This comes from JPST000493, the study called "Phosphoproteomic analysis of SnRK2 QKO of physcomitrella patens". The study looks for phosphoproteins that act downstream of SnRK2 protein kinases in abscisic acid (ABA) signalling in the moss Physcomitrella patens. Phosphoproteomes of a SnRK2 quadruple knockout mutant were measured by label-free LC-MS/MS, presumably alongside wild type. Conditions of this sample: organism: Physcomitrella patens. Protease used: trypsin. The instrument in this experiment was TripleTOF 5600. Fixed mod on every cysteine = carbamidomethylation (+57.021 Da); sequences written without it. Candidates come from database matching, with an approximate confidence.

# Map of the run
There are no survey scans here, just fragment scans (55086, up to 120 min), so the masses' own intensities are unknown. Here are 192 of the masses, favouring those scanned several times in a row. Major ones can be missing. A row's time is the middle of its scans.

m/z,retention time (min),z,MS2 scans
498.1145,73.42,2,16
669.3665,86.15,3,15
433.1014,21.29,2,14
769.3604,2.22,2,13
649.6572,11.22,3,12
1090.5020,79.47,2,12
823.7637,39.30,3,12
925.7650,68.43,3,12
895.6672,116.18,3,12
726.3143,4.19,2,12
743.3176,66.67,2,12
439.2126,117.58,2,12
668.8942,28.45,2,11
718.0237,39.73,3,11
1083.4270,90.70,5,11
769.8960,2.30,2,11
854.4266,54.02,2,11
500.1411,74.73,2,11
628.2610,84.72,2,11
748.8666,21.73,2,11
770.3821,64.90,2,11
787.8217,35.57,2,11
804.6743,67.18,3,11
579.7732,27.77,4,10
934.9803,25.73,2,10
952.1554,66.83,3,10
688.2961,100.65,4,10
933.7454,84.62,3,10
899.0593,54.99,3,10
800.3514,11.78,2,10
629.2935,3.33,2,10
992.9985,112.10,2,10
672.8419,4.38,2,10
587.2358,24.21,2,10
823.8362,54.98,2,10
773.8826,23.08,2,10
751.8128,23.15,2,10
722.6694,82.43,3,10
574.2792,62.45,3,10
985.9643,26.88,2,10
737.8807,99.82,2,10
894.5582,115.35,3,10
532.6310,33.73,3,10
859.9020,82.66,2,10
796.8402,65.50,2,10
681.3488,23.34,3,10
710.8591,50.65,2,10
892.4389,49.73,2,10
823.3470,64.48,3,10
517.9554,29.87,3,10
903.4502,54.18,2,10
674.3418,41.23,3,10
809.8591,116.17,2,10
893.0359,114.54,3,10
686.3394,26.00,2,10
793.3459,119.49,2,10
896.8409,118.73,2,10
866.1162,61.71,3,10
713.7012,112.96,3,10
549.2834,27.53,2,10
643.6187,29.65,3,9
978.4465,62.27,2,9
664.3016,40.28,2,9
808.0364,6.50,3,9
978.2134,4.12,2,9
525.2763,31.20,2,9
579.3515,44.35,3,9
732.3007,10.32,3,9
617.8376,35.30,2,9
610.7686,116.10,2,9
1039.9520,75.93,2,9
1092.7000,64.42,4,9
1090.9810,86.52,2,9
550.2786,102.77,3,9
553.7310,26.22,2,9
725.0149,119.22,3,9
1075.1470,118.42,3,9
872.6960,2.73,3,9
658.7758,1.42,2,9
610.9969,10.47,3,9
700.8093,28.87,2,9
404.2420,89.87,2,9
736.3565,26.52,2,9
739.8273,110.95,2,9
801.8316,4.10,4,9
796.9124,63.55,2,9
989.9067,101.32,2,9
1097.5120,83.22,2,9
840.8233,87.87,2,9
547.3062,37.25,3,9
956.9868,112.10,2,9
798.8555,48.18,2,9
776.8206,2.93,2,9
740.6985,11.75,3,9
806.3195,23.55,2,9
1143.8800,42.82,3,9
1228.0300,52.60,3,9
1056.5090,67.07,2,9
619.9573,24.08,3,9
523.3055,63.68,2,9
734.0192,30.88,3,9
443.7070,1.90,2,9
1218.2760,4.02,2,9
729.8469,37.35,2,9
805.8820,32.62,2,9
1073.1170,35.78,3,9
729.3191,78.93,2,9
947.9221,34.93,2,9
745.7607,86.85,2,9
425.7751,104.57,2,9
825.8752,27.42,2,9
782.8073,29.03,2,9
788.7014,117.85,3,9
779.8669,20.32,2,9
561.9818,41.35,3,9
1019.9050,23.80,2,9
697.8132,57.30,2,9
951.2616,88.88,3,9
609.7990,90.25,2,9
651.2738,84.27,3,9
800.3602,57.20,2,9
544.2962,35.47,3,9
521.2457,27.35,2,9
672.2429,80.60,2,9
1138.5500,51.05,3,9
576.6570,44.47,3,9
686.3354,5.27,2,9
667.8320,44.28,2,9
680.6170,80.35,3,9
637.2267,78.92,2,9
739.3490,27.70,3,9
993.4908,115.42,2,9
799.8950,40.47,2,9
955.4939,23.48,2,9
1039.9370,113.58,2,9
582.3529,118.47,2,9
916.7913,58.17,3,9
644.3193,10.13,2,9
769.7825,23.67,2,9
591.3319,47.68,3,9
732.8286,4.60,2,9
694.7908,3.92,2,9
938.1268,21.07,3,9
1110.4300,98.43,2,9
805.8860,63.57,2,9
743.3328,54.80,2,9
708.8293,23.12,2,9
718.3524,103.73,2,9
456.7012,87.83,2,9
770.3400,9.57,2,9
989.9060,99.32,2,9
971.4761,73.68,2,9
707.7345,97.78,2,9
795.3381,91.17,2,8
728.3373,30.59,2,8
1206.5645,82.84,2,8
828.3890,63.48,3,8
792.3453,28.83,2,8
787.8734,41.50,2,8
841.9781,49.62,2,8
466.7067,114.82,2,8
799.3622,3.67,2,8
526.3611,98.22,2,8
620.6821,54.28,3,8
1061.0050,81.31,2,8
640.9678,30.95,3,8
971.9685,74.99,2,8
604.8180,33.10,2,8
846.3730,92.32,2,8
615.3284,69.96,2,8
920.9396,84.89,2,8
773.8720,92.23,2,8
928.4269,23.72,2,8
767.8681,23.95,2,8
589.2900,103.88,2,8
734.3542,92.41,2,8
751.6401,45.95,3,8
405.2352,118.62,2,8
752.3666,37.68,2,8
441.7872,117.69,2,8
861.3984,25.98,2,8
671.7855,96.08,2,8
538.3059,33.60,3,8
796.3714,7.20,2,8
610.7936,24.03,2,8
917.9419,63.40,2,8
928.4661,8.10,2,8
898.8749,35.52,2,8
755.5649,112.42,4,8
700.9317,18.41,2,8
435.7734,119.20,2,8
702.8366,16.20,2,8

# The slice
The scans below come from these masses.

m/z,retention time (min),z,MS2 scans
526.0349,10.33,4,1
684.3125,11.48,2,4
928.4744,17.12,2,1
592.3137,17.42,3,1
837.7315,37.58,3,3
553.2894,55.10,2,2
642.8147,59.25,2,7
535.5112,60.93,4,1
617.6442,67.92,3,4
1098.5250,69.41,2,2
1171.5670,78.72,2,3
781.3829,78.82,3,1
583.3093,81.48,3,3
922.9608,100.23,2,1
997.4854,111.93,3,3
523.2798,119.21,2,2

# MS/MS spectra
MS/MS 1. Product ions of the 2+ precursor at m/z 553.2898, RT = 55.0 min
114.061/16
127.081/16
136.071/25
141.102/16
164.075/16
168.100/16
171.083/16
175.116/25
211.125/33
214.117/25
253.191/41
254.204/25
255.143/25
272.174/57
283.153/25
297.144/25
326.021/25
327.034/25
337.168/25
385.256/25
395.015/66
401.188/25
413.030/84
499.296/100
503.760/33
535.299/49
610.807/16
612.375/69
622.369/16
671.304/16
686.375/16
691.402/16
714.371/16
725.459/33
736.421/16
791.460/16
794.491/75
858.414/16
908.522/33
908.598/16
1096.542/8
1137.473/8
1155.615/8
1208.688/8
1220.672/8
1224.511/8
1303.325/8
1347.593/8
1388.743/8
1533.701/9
Marked peaks:
175.116 → y1
272.174 → y2
385.256 → y3
499.296 → y4
612.375 → y5
725.459 → y6
503.760 → y8^2+
214.117 → b2
255.143 → y2-NH3
794.491 → y7-H3PO4
908.522 → y8-H3PO4
736.421 → b7-H3PO4
Ranking:
1) VNS(ph)ILNLPR	50%
2) VNS(ph)LLNLPR	50%
These differ only by I and L, which have the same mass.

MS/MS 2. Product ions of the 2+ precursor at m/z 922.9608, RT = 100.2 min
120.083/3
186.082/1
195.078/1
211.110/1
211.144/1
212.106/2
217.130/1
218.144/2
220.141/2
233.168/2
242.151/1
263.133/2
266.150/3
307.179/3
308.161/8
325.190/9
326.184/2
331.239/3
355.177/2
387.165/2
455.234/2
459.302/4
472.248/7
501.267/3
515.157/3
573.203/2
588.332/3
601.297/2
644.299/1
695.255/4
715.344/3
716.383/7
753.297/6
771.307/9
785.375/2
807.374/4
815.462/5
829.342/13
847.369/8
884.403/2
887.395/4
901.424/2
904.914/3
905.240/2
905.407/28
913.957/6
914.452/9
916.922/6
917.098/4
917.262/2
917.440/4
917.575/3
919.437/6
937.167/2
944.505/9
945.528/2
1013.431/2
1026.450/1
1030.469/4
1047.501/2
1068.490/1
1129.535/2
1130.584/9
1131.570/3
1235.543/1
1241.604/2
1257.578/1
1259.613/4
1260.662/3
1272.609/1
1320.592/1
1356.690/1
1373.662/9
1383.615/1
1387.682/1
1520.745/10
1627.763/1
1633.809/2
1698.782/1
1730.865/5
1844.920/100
Marked peaks:
331.239 → y3
588.332 → y5
716.383 → y6
815.462 → y7
944.505 → y8
1130.584 → y9
1259.613 → y10
1373.662 → y11
1520.745 → y12
1633.809 → y13
1730.865 → y14
212.106 → b2
325.190 → b3
472.248 → b4
715.344 → b6
901.424 → b7
1030.469 → b8
1129.535 → b9
1257.578 → b10
1627.763 → b13
1698.782 → b14
1241.604 → y10-H2O
195.078 → b2-NH3
307.179 → b3-H2O
308.161 → b3-NH3
455.234 → b4-NH3
884.403 → b7-NH3
1013.431 → b8-NH3
913.957 → p-H2O^2+
914.452 → p-NH3^2+
1844.920 → p
601.297 → int. PLFNE
120.083 → imm. F
Ranking:
1) NPLFNEWEVQEQLAK	99%

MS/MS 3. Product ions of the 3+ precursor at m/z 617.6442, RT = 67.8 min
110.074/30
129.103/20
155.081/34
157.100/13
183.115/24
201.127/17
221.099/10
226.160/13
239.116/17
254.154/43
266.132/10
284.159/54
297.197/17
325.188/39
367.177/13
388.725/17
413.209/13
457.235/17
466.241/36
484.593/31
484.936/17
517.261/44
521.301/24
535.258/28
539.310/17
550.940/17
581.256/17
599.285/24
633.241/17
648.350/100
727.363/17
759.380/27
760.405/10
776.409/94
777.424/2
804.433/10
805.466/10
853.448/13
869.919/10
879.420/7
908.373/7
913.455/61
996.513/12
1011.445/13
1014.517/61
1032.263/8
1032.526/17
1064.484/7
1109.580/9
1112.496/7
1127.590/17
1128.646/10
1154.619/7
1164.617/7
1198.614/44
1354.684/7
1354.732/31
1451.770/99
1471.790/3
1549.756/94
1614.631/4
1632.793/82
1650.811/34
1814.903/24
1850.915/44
Marked peaks:
466.241 → y4
633.241 → y5
1011.445 → y8
1112.496 → y9
1549.756 → y14
517.261 → y14^3+
1650.811 → y15
550.940 → y15^3+
201.127 → b2
535.258 → y5-H3PO4
648.350 → y6-H3PO4
776.409 → y7-H3PO4
913.455 → y8-H3PO4
457.235 → y8-H3PO4^2+
1014.517 → y9-H3PO4
1127.590 → y10-H3PO4
1354.732 → y13-H3PO4
1451.770 → y14-H3PO4
1632.793 → y15-H2O
183.115 → b2-H2O
284.159 → b3-H2O
1850.915 → p
129.103 → int. GV-CO
155.081 → int. PG
157.100 → int. GV
239.116 → int. TH
254.154 → int. PGV
325.188 → int. PGVA
367.177 → int. THQ
110.074 → imm. H
Ranking:
1) LSTPGVALTHQLS(ph)FGSR	95%

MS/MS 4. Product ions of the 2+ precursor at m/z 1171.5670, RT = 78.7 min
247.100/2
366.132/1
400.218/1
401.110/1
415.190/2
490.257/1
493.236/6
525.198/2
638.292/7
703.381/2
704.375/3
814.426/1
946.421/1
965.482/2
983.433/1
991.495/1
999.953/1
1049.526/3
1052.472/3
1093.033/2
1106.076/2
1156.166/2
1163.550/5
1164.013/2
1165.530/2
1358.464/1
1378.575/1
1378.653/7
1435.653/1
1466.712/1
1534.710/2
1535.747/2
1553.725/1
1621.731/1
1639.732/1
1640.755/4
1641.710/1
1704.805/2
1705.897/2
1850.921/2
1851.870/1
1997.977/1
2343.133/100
Marked peaks:
247.100 → y2
493.236 → y4
703.381 → y6
1704.805 → y16
525.198 → b5
638.292 → b6
1052.472 → b10
1165.530 → b11
1378.653 → b13
1639.732 → b16
1534.710 → b15-H2O
1621.731 → b16-H2O
Ranking:
1) NSDHALPTTDINVSSSPIFVNN	90%

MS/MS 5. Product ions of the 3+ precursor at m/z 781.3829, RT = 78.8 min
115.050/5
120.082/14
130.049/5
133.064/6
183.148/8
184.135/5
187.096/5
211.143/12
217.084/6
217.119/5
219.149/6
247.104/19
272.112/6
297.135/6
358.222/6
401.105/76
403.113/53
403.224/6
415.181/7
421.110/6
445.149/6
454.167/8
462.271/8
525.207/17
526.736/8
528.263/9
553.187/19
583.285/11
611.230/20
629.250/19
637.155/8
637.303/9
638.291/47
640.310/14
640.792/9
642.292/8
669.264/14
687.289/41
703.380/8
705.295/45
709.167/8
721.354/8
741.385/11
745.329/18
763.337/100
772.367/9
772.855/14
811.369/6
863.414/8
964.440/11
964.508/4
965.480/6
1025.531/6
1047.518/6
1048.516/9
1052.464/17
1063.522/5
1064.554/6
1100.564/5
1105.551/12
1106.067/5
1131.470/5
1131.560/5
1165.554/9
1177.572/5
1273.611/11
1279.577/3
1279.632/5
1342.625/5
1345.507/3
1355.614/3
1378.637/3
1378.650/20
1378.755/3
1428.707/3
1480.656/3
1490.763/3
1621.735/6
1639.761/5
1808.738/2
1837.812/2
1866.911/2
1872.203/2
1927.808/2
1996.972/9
The same neutral mass as scan 4, at another charge and at about the same time. Recurring here: that scan's b5, b6, b10, b11, b13, b16, y2 and y6.
Marked peaks:
247.104 → y2
703.380 → y6
1063.522 → y10
1177.572 → y11
454.167 → b4
525.207 → b5
638.291 → b6
1052.464 → b10
526.736 → b10^2+
1165.554 → b11
583.285 → b11^2+
1279.577 → b12
640.310 → b12^2+
1378.650 → b13
1639.761 → b16
1996.972 → b19
1048.516 → b20^2+
1105.551 → b21^2+
115.050 → y1-H2O
1621.735 → b16-H2O
811.369 → b16-H2O^2+
415.181 → int. PTTD
120.082 → imm. F
Ranking:
1) NSDHALPTTDINVSSSPIFVNN	99%

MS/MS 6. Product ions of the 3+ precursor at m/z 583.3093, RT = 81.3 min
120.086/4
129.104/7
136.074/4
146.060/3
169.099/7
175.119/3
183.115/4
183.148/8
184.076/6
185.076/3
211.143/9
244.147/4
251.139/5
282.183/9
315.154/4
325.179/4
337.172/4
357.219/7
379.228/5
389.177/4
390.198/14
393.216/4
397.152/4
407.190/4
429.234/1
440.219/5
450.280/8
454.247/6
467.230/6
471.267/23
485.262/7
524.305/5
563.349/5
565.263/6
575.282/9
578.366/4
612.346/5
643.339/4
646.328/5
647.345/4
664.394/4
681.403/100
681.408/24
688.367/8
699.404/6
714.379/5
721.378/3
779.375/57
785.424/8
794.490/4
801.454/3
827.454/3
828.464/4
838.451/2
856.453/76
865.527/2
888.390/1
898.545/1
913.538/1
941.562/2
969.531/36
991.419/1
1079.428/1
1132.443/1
Marked peaks:
175.119 → y1
779.375 → y6
390.198 → y6^2+
407.190 → b3
575.282 → b5
785.424 → b7
393.216 → b7^2+
856.453 → b8
969.531 → b9
357.219 → y3-H3PO4
471.267 → y4-H3PO4
681.403 → y6-H3PO4
794.490 → y7-H3PO4
865.527 → y8-H3PO4
389.177 → b3-H2O
838.451 → b8-H2O
828.464 → a8
183.148 → int. PL-CO
211.143 → int. PL
282.183 → int. APL
136.074 → imm. Y
Ranking:
1) YDKPAPLAIPINLS(ph)R	99%

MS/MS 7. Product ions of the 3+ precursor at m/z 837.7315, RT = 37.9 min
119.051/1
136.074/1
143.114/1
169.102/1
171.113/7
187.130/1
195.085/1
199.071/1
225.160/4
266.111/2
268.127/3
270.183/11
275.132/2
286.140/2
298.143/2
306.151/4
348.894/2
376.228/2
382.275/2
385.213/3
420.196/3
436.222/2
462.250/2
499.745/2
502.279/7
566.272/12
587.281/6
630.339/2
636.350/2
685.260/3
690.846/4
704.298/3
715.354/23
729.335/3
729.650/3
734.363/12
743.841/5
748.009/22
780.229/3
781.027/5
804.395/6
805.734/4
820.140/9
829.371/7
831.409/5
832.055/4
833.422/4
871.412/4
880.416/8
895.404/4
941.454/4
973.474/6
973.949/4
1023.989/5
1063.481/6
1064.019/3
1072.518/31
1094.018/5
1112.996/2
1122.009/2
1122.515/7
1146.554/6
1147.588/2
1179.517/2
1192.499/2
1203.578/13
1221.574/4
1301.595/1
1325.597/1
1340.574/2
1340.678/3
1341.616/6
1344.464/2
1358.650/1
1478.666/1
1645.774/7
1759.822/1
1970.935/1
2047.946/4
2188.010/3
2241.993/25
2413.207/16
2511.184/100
Marked peaks:
685.260 → y6
2241.993 → y21
781.027 → y22^3+
171.113 → b2
270.183 → b3
1970.935 → b20
587.281 → y6-H3PO4
734.363 → y7-H3PO4
833.422 → y8-H3PO4
1146.554 → y11-H3PO4
1203.578 → y12-H3PO4
1645.774 → y16-H3PO4
1759.822 → y17-H3PO4
880.416 → y17-H3PO4^2+
973.474 → y19-H3PO4^2+
1023.989 → y20-H3PO4^2+
1072.518 → y21-H3PO4^2+
1112.996 → y21-NH3^2+
831.409 → b17-H2O^2+
832.055 → p-NH3^3+
268.127 → int. PTS-H2O
286.140 → int. PTS
420.196 → int. NPAH
Ranking:
1) GLVPTSVNPAHHGPSEVFGSQAS(ph)R	55%
2) GLVPTSVNPAHHGPSEVFGS(ph)QASR	45%
The fragments leave the site open.

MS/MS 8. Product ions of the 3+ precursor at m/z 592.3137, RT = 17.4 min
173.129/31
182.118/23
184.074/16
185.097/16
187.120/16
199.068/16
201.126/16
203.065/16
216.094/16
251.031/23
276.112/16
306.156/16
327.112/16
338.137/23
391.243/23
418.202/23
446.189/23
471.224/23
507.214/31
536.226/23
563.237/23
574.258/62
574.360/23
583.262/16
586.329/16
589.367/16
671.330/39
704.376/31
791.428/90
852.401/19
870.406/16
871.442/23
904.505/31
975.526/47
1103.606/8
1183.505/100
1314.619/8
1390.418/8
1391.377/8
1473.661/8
Marked peaks:
589.367 → y5
704.376 → y6
791.428 → y7
904.505 → y8
975.526 → y9
1103.606 → y10
201.126 → b2
671.330 → b6
1314.619 → b12
173.129 → a2
471.224 → int. DQQV
Ranking:
1) SLDQQVQALSDEILSK isolated at M+1	99%

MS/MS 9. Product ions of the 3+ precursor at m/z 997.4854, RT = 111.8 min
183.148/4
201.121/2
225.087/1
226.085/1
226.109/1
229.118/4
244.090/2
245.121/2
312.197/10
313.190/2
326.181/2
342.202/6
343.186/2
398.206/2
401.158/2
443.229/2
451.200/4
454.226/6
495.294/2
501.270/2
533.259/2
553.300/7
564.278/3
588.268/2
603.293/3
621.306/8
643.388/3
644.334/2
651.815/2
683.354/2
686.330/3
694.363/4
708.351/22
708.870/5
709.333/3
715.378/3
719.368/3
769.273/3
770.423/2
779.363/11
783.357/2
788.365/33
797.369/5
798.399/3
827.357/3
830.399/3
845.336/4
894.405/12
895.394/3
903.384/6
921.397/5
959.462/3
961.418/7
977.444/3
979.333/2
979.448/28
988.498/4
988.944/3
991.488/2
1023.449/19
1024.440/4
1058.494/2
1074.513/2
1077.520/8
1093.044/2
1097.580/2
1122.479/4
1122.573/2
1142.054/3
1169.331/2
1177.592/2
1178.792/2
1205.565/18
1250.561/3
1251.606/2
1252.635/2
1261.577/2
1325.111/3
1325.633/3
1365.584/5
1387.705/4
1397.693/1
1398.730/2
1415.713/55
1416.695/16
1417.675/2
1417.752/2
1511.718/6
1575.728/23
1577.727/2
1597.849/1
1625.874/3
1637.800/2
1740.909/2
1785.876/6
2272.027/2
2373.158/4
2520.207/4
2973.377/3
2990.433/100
Marked peaks:
451.200 → y3
564.278 → y4
621.306 → y5
779.363 → y7
894.405 → y8
1023.449 → y9
1250.561 → y11
1365.584 → y12
1575.728 → y14
788.365 → y14^2+
1785.876 → y16
1093.044 → y19^2+
2373.158 → y21
2520.207 → y22
1325.111 → y23^2+
229.118 → b2
342.202 → b3
719.368 → b6
1077.520 → b9
1205.565 → b10
603.293 → b10^2+
651.815 → b11^2+
1415.713 → b12
708.351 → b12^2+
1625.874 → b14
1740.909 → b15
1142.054 → b20^2+
644.334 → y6-CH4SO
715.378 → y7-CH4SO
830.399 → y8-CH4SO
1251.606 → y22-H2O^2+
1397.693 → b12-H2O
201.121 → a2
1597.849 → a14
991.488 → p-H2O^3+
2990.433 → p
454.226 → int. PIDQ
553.300 → int. PIDQV
Ranking:
1) DLLEFTSDRQPIPIDQVEDASGIM(ox)ER	99%

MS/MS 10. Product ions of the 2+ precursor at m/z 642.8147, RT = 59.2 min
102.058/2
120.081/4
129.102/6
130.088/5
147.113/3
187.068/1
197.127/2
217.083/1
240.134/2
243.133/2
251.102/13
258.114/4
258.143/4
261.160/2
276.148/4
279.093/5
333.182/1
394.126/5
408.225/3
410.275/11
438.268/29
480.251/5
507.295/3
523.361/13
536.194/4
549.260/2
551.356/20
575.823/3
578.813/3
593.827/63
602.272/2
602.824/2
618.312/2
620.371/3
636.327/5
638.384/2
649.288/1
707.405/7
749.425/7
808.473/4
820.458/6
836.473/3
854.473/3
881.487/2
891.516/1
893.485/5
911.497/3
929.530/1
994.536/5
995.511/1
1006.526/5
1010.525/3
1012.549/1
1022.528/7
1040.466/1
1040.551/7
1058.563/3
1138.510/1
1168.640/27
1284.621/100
Marked peaks:
147.113 → y1
261.160 → y2
408.225 → y3
507.295 → y4
636.327 → y5
749.425 → y6
820.458 → y7
1006.526 → y9
279.093 → b2
394.126 → b3
536.194 → b5
649.288 → b6
1138.510 → b10
129.102 → y1-H2O
130.088 → y1-NH3
251.102 → a2
1284.621 → p
120.081 → imm. F
Ranking:
1) DYDAAIEVFNK	90%

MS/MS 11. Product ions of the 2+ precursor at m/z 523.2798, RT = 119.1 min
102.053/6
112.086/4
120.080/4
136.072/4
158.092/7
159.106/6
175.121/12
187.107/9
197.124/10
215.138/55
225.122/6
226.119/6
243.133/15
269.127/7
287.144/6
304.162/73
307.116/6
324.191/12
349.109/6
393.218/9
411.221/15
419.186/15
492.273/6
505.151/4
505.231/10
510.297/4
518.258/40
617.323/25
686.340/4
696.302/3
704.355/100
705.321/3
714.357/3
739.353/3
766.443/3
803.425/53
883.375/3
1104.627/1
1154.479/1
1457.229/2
Marked peaks:
175.121 → y1
304.162 → y2
419.186 → y3
518.258 → y4
617.323 → y5
704.355 → y6
803.425 → y7
243.133 → b2
158.092 → y1-NH3
686.340 → y6-H2O
393.218 → y7-H2O^2+
225.122 → b2-H2O
324.191 → b3-H2O
411.221 → b4-H2O
510.297 → b5-H2O
102.053 → a1
215.138 → a2
187.107 → int. VS
112.086 → imm. R-NH3
Ranking:
1) ELVSVVDER	99%

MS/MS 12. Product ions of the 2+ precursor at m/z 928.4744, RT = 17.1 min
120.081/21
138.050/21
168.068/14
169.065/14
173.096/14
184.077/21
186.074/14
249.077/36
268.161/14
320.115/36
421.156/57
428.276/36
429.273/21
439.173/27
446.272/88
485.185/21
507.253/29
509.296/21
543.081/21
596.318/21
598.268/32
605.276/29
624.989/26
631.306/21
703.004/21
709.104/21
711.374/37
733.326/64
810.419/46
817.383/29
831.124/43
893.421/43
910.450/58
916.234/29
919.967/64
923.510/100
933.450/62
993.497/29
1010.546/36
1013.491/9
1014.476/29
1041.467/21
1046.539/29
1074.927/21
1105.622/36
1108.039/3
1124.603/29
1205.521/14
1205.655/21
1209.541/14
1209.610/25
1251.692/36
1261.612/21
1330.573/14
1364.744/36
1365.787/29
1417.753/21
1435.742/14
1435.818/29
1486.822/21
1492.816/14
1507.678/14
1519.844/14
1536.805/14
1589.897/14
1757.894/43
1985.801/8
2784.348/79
Marked peaks:
421.156 → y4
605.276 → y6
733.326 → y7
933.450 → y9
1046.539 → y10
810.419 → b7
923.510 → b8
1010.546 → b9
1251.692 → b11
1364.744 → b12
1435.818 → b13
1105.622 → b10-H2O
1519.844 → b14-NH3
1589.897 → b15-H2O
919.967 → p-NH3^2+
485.185 → int. PEEE
598.268 → int. PEEEL
Ranking:
1) VIPEEELLSLQLATADD	90%

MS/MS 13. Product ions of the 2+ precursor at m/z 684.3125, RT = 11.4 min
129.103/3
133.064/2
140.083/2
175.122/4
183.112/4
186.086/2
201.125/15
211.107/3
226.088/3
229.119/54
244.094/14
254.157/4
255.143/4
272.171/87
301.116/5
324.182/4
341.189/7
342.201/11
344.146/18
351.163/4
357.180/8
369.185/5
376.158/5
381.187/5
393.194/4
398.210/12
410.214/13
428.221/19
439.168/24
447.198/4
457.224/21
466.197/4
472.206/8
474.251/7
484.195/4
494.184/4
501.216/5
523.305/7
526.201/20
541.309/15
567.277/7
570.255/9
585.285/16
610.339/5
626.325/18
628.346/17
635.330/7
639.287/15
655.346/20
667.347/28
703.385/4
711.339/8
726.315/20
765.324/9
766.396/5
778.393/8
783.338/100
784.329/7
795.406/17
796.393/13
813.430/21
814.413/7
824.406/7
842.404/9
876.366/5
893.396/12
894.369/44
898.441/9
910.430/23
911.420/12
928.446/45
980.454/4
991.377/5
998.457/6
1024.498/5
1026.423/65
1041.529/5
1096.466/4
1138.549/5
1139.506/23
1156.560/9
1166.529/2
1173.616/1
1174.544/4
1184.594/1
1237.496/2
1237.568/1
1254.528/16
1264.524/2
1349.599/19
Marked peaks:
175.122 → y1
272.171 → y2
439.168 → y3
526.201 → y4
639.287 → y5
726.315 → y6
783.338 → y7
1026.423 → y9
1139.506 → y10
570.255 → y10^2+
1254.528 → y11
229.119 → b2
342.201 → b3
457.224 → b4
585.285 → b5
1096.466 → b10
255.143 → y2-NH3
341.189 → y3-H3PO4
428.221 → y4-H3PO4
541.309 → y5-H3PO4
628.346 → y6-H3PO4
765.324 → y7-H2O
813.430 → y8-H3PO4
893.396 → y8-H2O
894.369 → y8-NH3
447.198 → y8-H2O^2+
928.446 → y9-H3PO4
1041.529 → y10-H3PO4
1156.560 → y11-H3PO4
1237.496 → y11-NH3
211.107 → b2-H2O
567.277 → b5-H2O
711.339 → b7-H2O
824.406 → b8-H2O
201.125 → a2
635.330 → p-H3PO4^2+
186.086 → int. QG
244.094 → int. DQ
301.116 → int. DQG
344.146 → int. DID
472.206 → int. DIDQ
Ranking:
1) IDIDQGSLSS(ph)PR	99%

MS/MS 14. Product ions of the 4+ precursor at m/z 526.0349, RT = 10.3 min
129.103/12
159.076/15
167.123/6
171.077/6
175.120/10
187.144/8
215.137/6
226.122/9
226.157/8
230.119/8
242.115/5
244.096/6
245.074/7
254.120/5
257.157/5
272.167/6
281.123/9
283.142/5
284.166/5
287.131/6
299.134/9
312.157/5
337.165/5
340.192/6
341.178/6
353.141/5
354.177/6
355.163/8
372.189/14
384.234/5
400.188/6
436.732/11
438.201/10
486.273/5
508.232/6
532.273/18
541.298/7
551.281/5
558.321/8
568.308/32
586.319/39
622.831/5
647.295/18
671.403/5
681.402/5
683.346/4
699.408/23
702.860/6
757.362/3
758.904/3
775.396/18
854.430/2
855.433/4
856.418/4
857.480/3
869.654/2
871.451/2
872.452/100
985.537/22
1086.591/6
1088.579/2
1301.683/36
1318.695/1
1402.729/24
Marked peaks:
175.120 → y1
532.273 → y4
647.295 → y5
775.396 → y6
872.452 → y7
436.732 → y7^2+
985.537 → y8
1086.591 → y9
622.831 → y11^2+
1301.683 → y12
1402.729 → y13
257.157 → b2
372.189 → b3
586.319 → b5
699.408 → b6
857.480 → b8
287.131 → y2-NH3
854.430 → y7-H2O
855.433 → y7-NH3
354.177 → b3-H2O
355.163 → b3-NH3
568.308 → b5-H2O
681.402 → b6-H2O
159.076 → int. TG
226.157 → int. PK
244.096 → int. QD
Ranking:
1) KQDITITGASTLPKDEVER	99%

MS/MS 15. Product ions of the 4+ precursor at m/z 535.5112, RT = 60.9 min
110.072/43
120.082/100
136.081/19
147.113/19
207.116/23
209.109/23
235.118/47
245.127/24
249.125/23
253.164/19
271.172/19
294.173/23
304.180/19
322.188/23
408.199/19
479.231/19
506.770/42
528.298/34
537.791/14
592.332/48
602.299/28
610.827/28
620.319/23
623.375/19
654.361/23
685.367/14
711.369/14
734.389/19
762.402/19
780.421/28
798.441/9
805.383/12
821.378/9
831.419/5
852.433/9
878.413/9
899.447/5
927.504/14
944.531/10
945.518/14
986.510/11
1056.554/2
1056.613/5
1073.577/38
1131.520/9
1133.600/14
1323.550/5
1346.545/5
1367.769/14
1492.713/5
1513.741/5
Marked peaks:
147.113 → y1
528.298 → y4
944.531 → y7
1073.577 → y8
610.827 → y9^2+
654.361 → y10^2+
711.369 → y11^2+
322.188 → b3
927.504 → y7-NH3
1056.554 → y8-NH3
304.180 → b3-H2O
620.319 → b7-H3PO4
821.378 → b9-H3PO4
1513.741 → b14-H3PO4
110.072 → imm. H
120.082 → imm. F
Ranking:
1) LAHSAS(ph)ANSFEFLRPHFK	50%
2) LAHS(ph)ASANSFEFLRPHFK	40%
The fragments leave the site open.

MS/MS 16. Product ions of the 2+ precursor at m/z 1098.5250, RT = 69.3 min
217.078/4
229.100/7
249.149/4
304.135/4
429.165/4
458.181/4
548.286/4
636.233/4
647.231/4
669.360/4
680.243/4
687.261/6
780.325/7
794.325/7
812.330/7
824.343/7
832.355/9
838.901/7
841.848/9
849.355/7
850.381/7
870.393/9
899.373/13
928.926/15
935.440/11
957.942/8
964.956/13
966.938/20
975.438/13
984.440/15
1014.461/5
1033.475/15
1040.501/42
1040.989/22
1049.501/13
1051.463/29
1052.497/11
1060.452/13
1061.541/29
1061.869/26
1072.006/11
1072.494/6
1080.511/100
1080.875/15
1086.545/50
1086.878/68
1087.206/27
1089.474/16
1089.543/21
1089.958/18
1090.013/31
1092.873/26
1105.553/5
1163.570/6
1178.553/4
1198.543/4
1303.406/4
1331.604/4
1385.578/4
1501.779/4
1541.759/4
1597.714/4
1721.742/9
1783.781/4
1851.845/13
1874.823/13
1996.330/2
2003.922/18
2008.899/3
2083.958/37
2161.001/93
Marked peaks: none
Ranking: not identified

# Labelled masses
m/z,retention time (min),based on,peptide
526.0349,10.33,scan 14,KQDITITGASTLPKDEVER
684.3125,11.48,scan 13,IDIDQGSLSS(ph)PR
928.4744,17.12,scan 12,VIPEEELLSLQLATADD
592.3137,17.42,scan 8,SLDQQVQALSDEILSK isolated at M+1
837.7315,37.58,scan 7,GLVPTSVNPAHHGPSEVFGSQAS(ph)R (site uncertain)
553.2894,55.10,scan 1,VNS(ph)ILNLPR (I or L uncertain)
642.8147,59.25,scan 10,DYDAAIEVFNK
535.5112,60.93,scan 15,LAHSAS(ph)ANSFEFLRPHFK (site uncertain)
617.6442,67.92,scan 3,LSTPGVALTHQLS(ph)FGSR
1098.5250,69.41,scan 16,not assigned
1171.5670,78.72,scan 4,NSDHALPTTDINVSSSPIFVNN
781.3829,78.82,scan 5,NSDHALPTTDINVSSSPIFVNN
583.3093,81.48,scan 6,YDKPAPLAIPINLS(ph)R
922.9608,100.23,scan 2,NPLFNEWEVQEQLAK
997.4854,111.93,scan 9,DLLEFTSDRQPIPIDQVEDASGIM(ox)ER
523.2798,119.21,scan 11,ELVSVVDER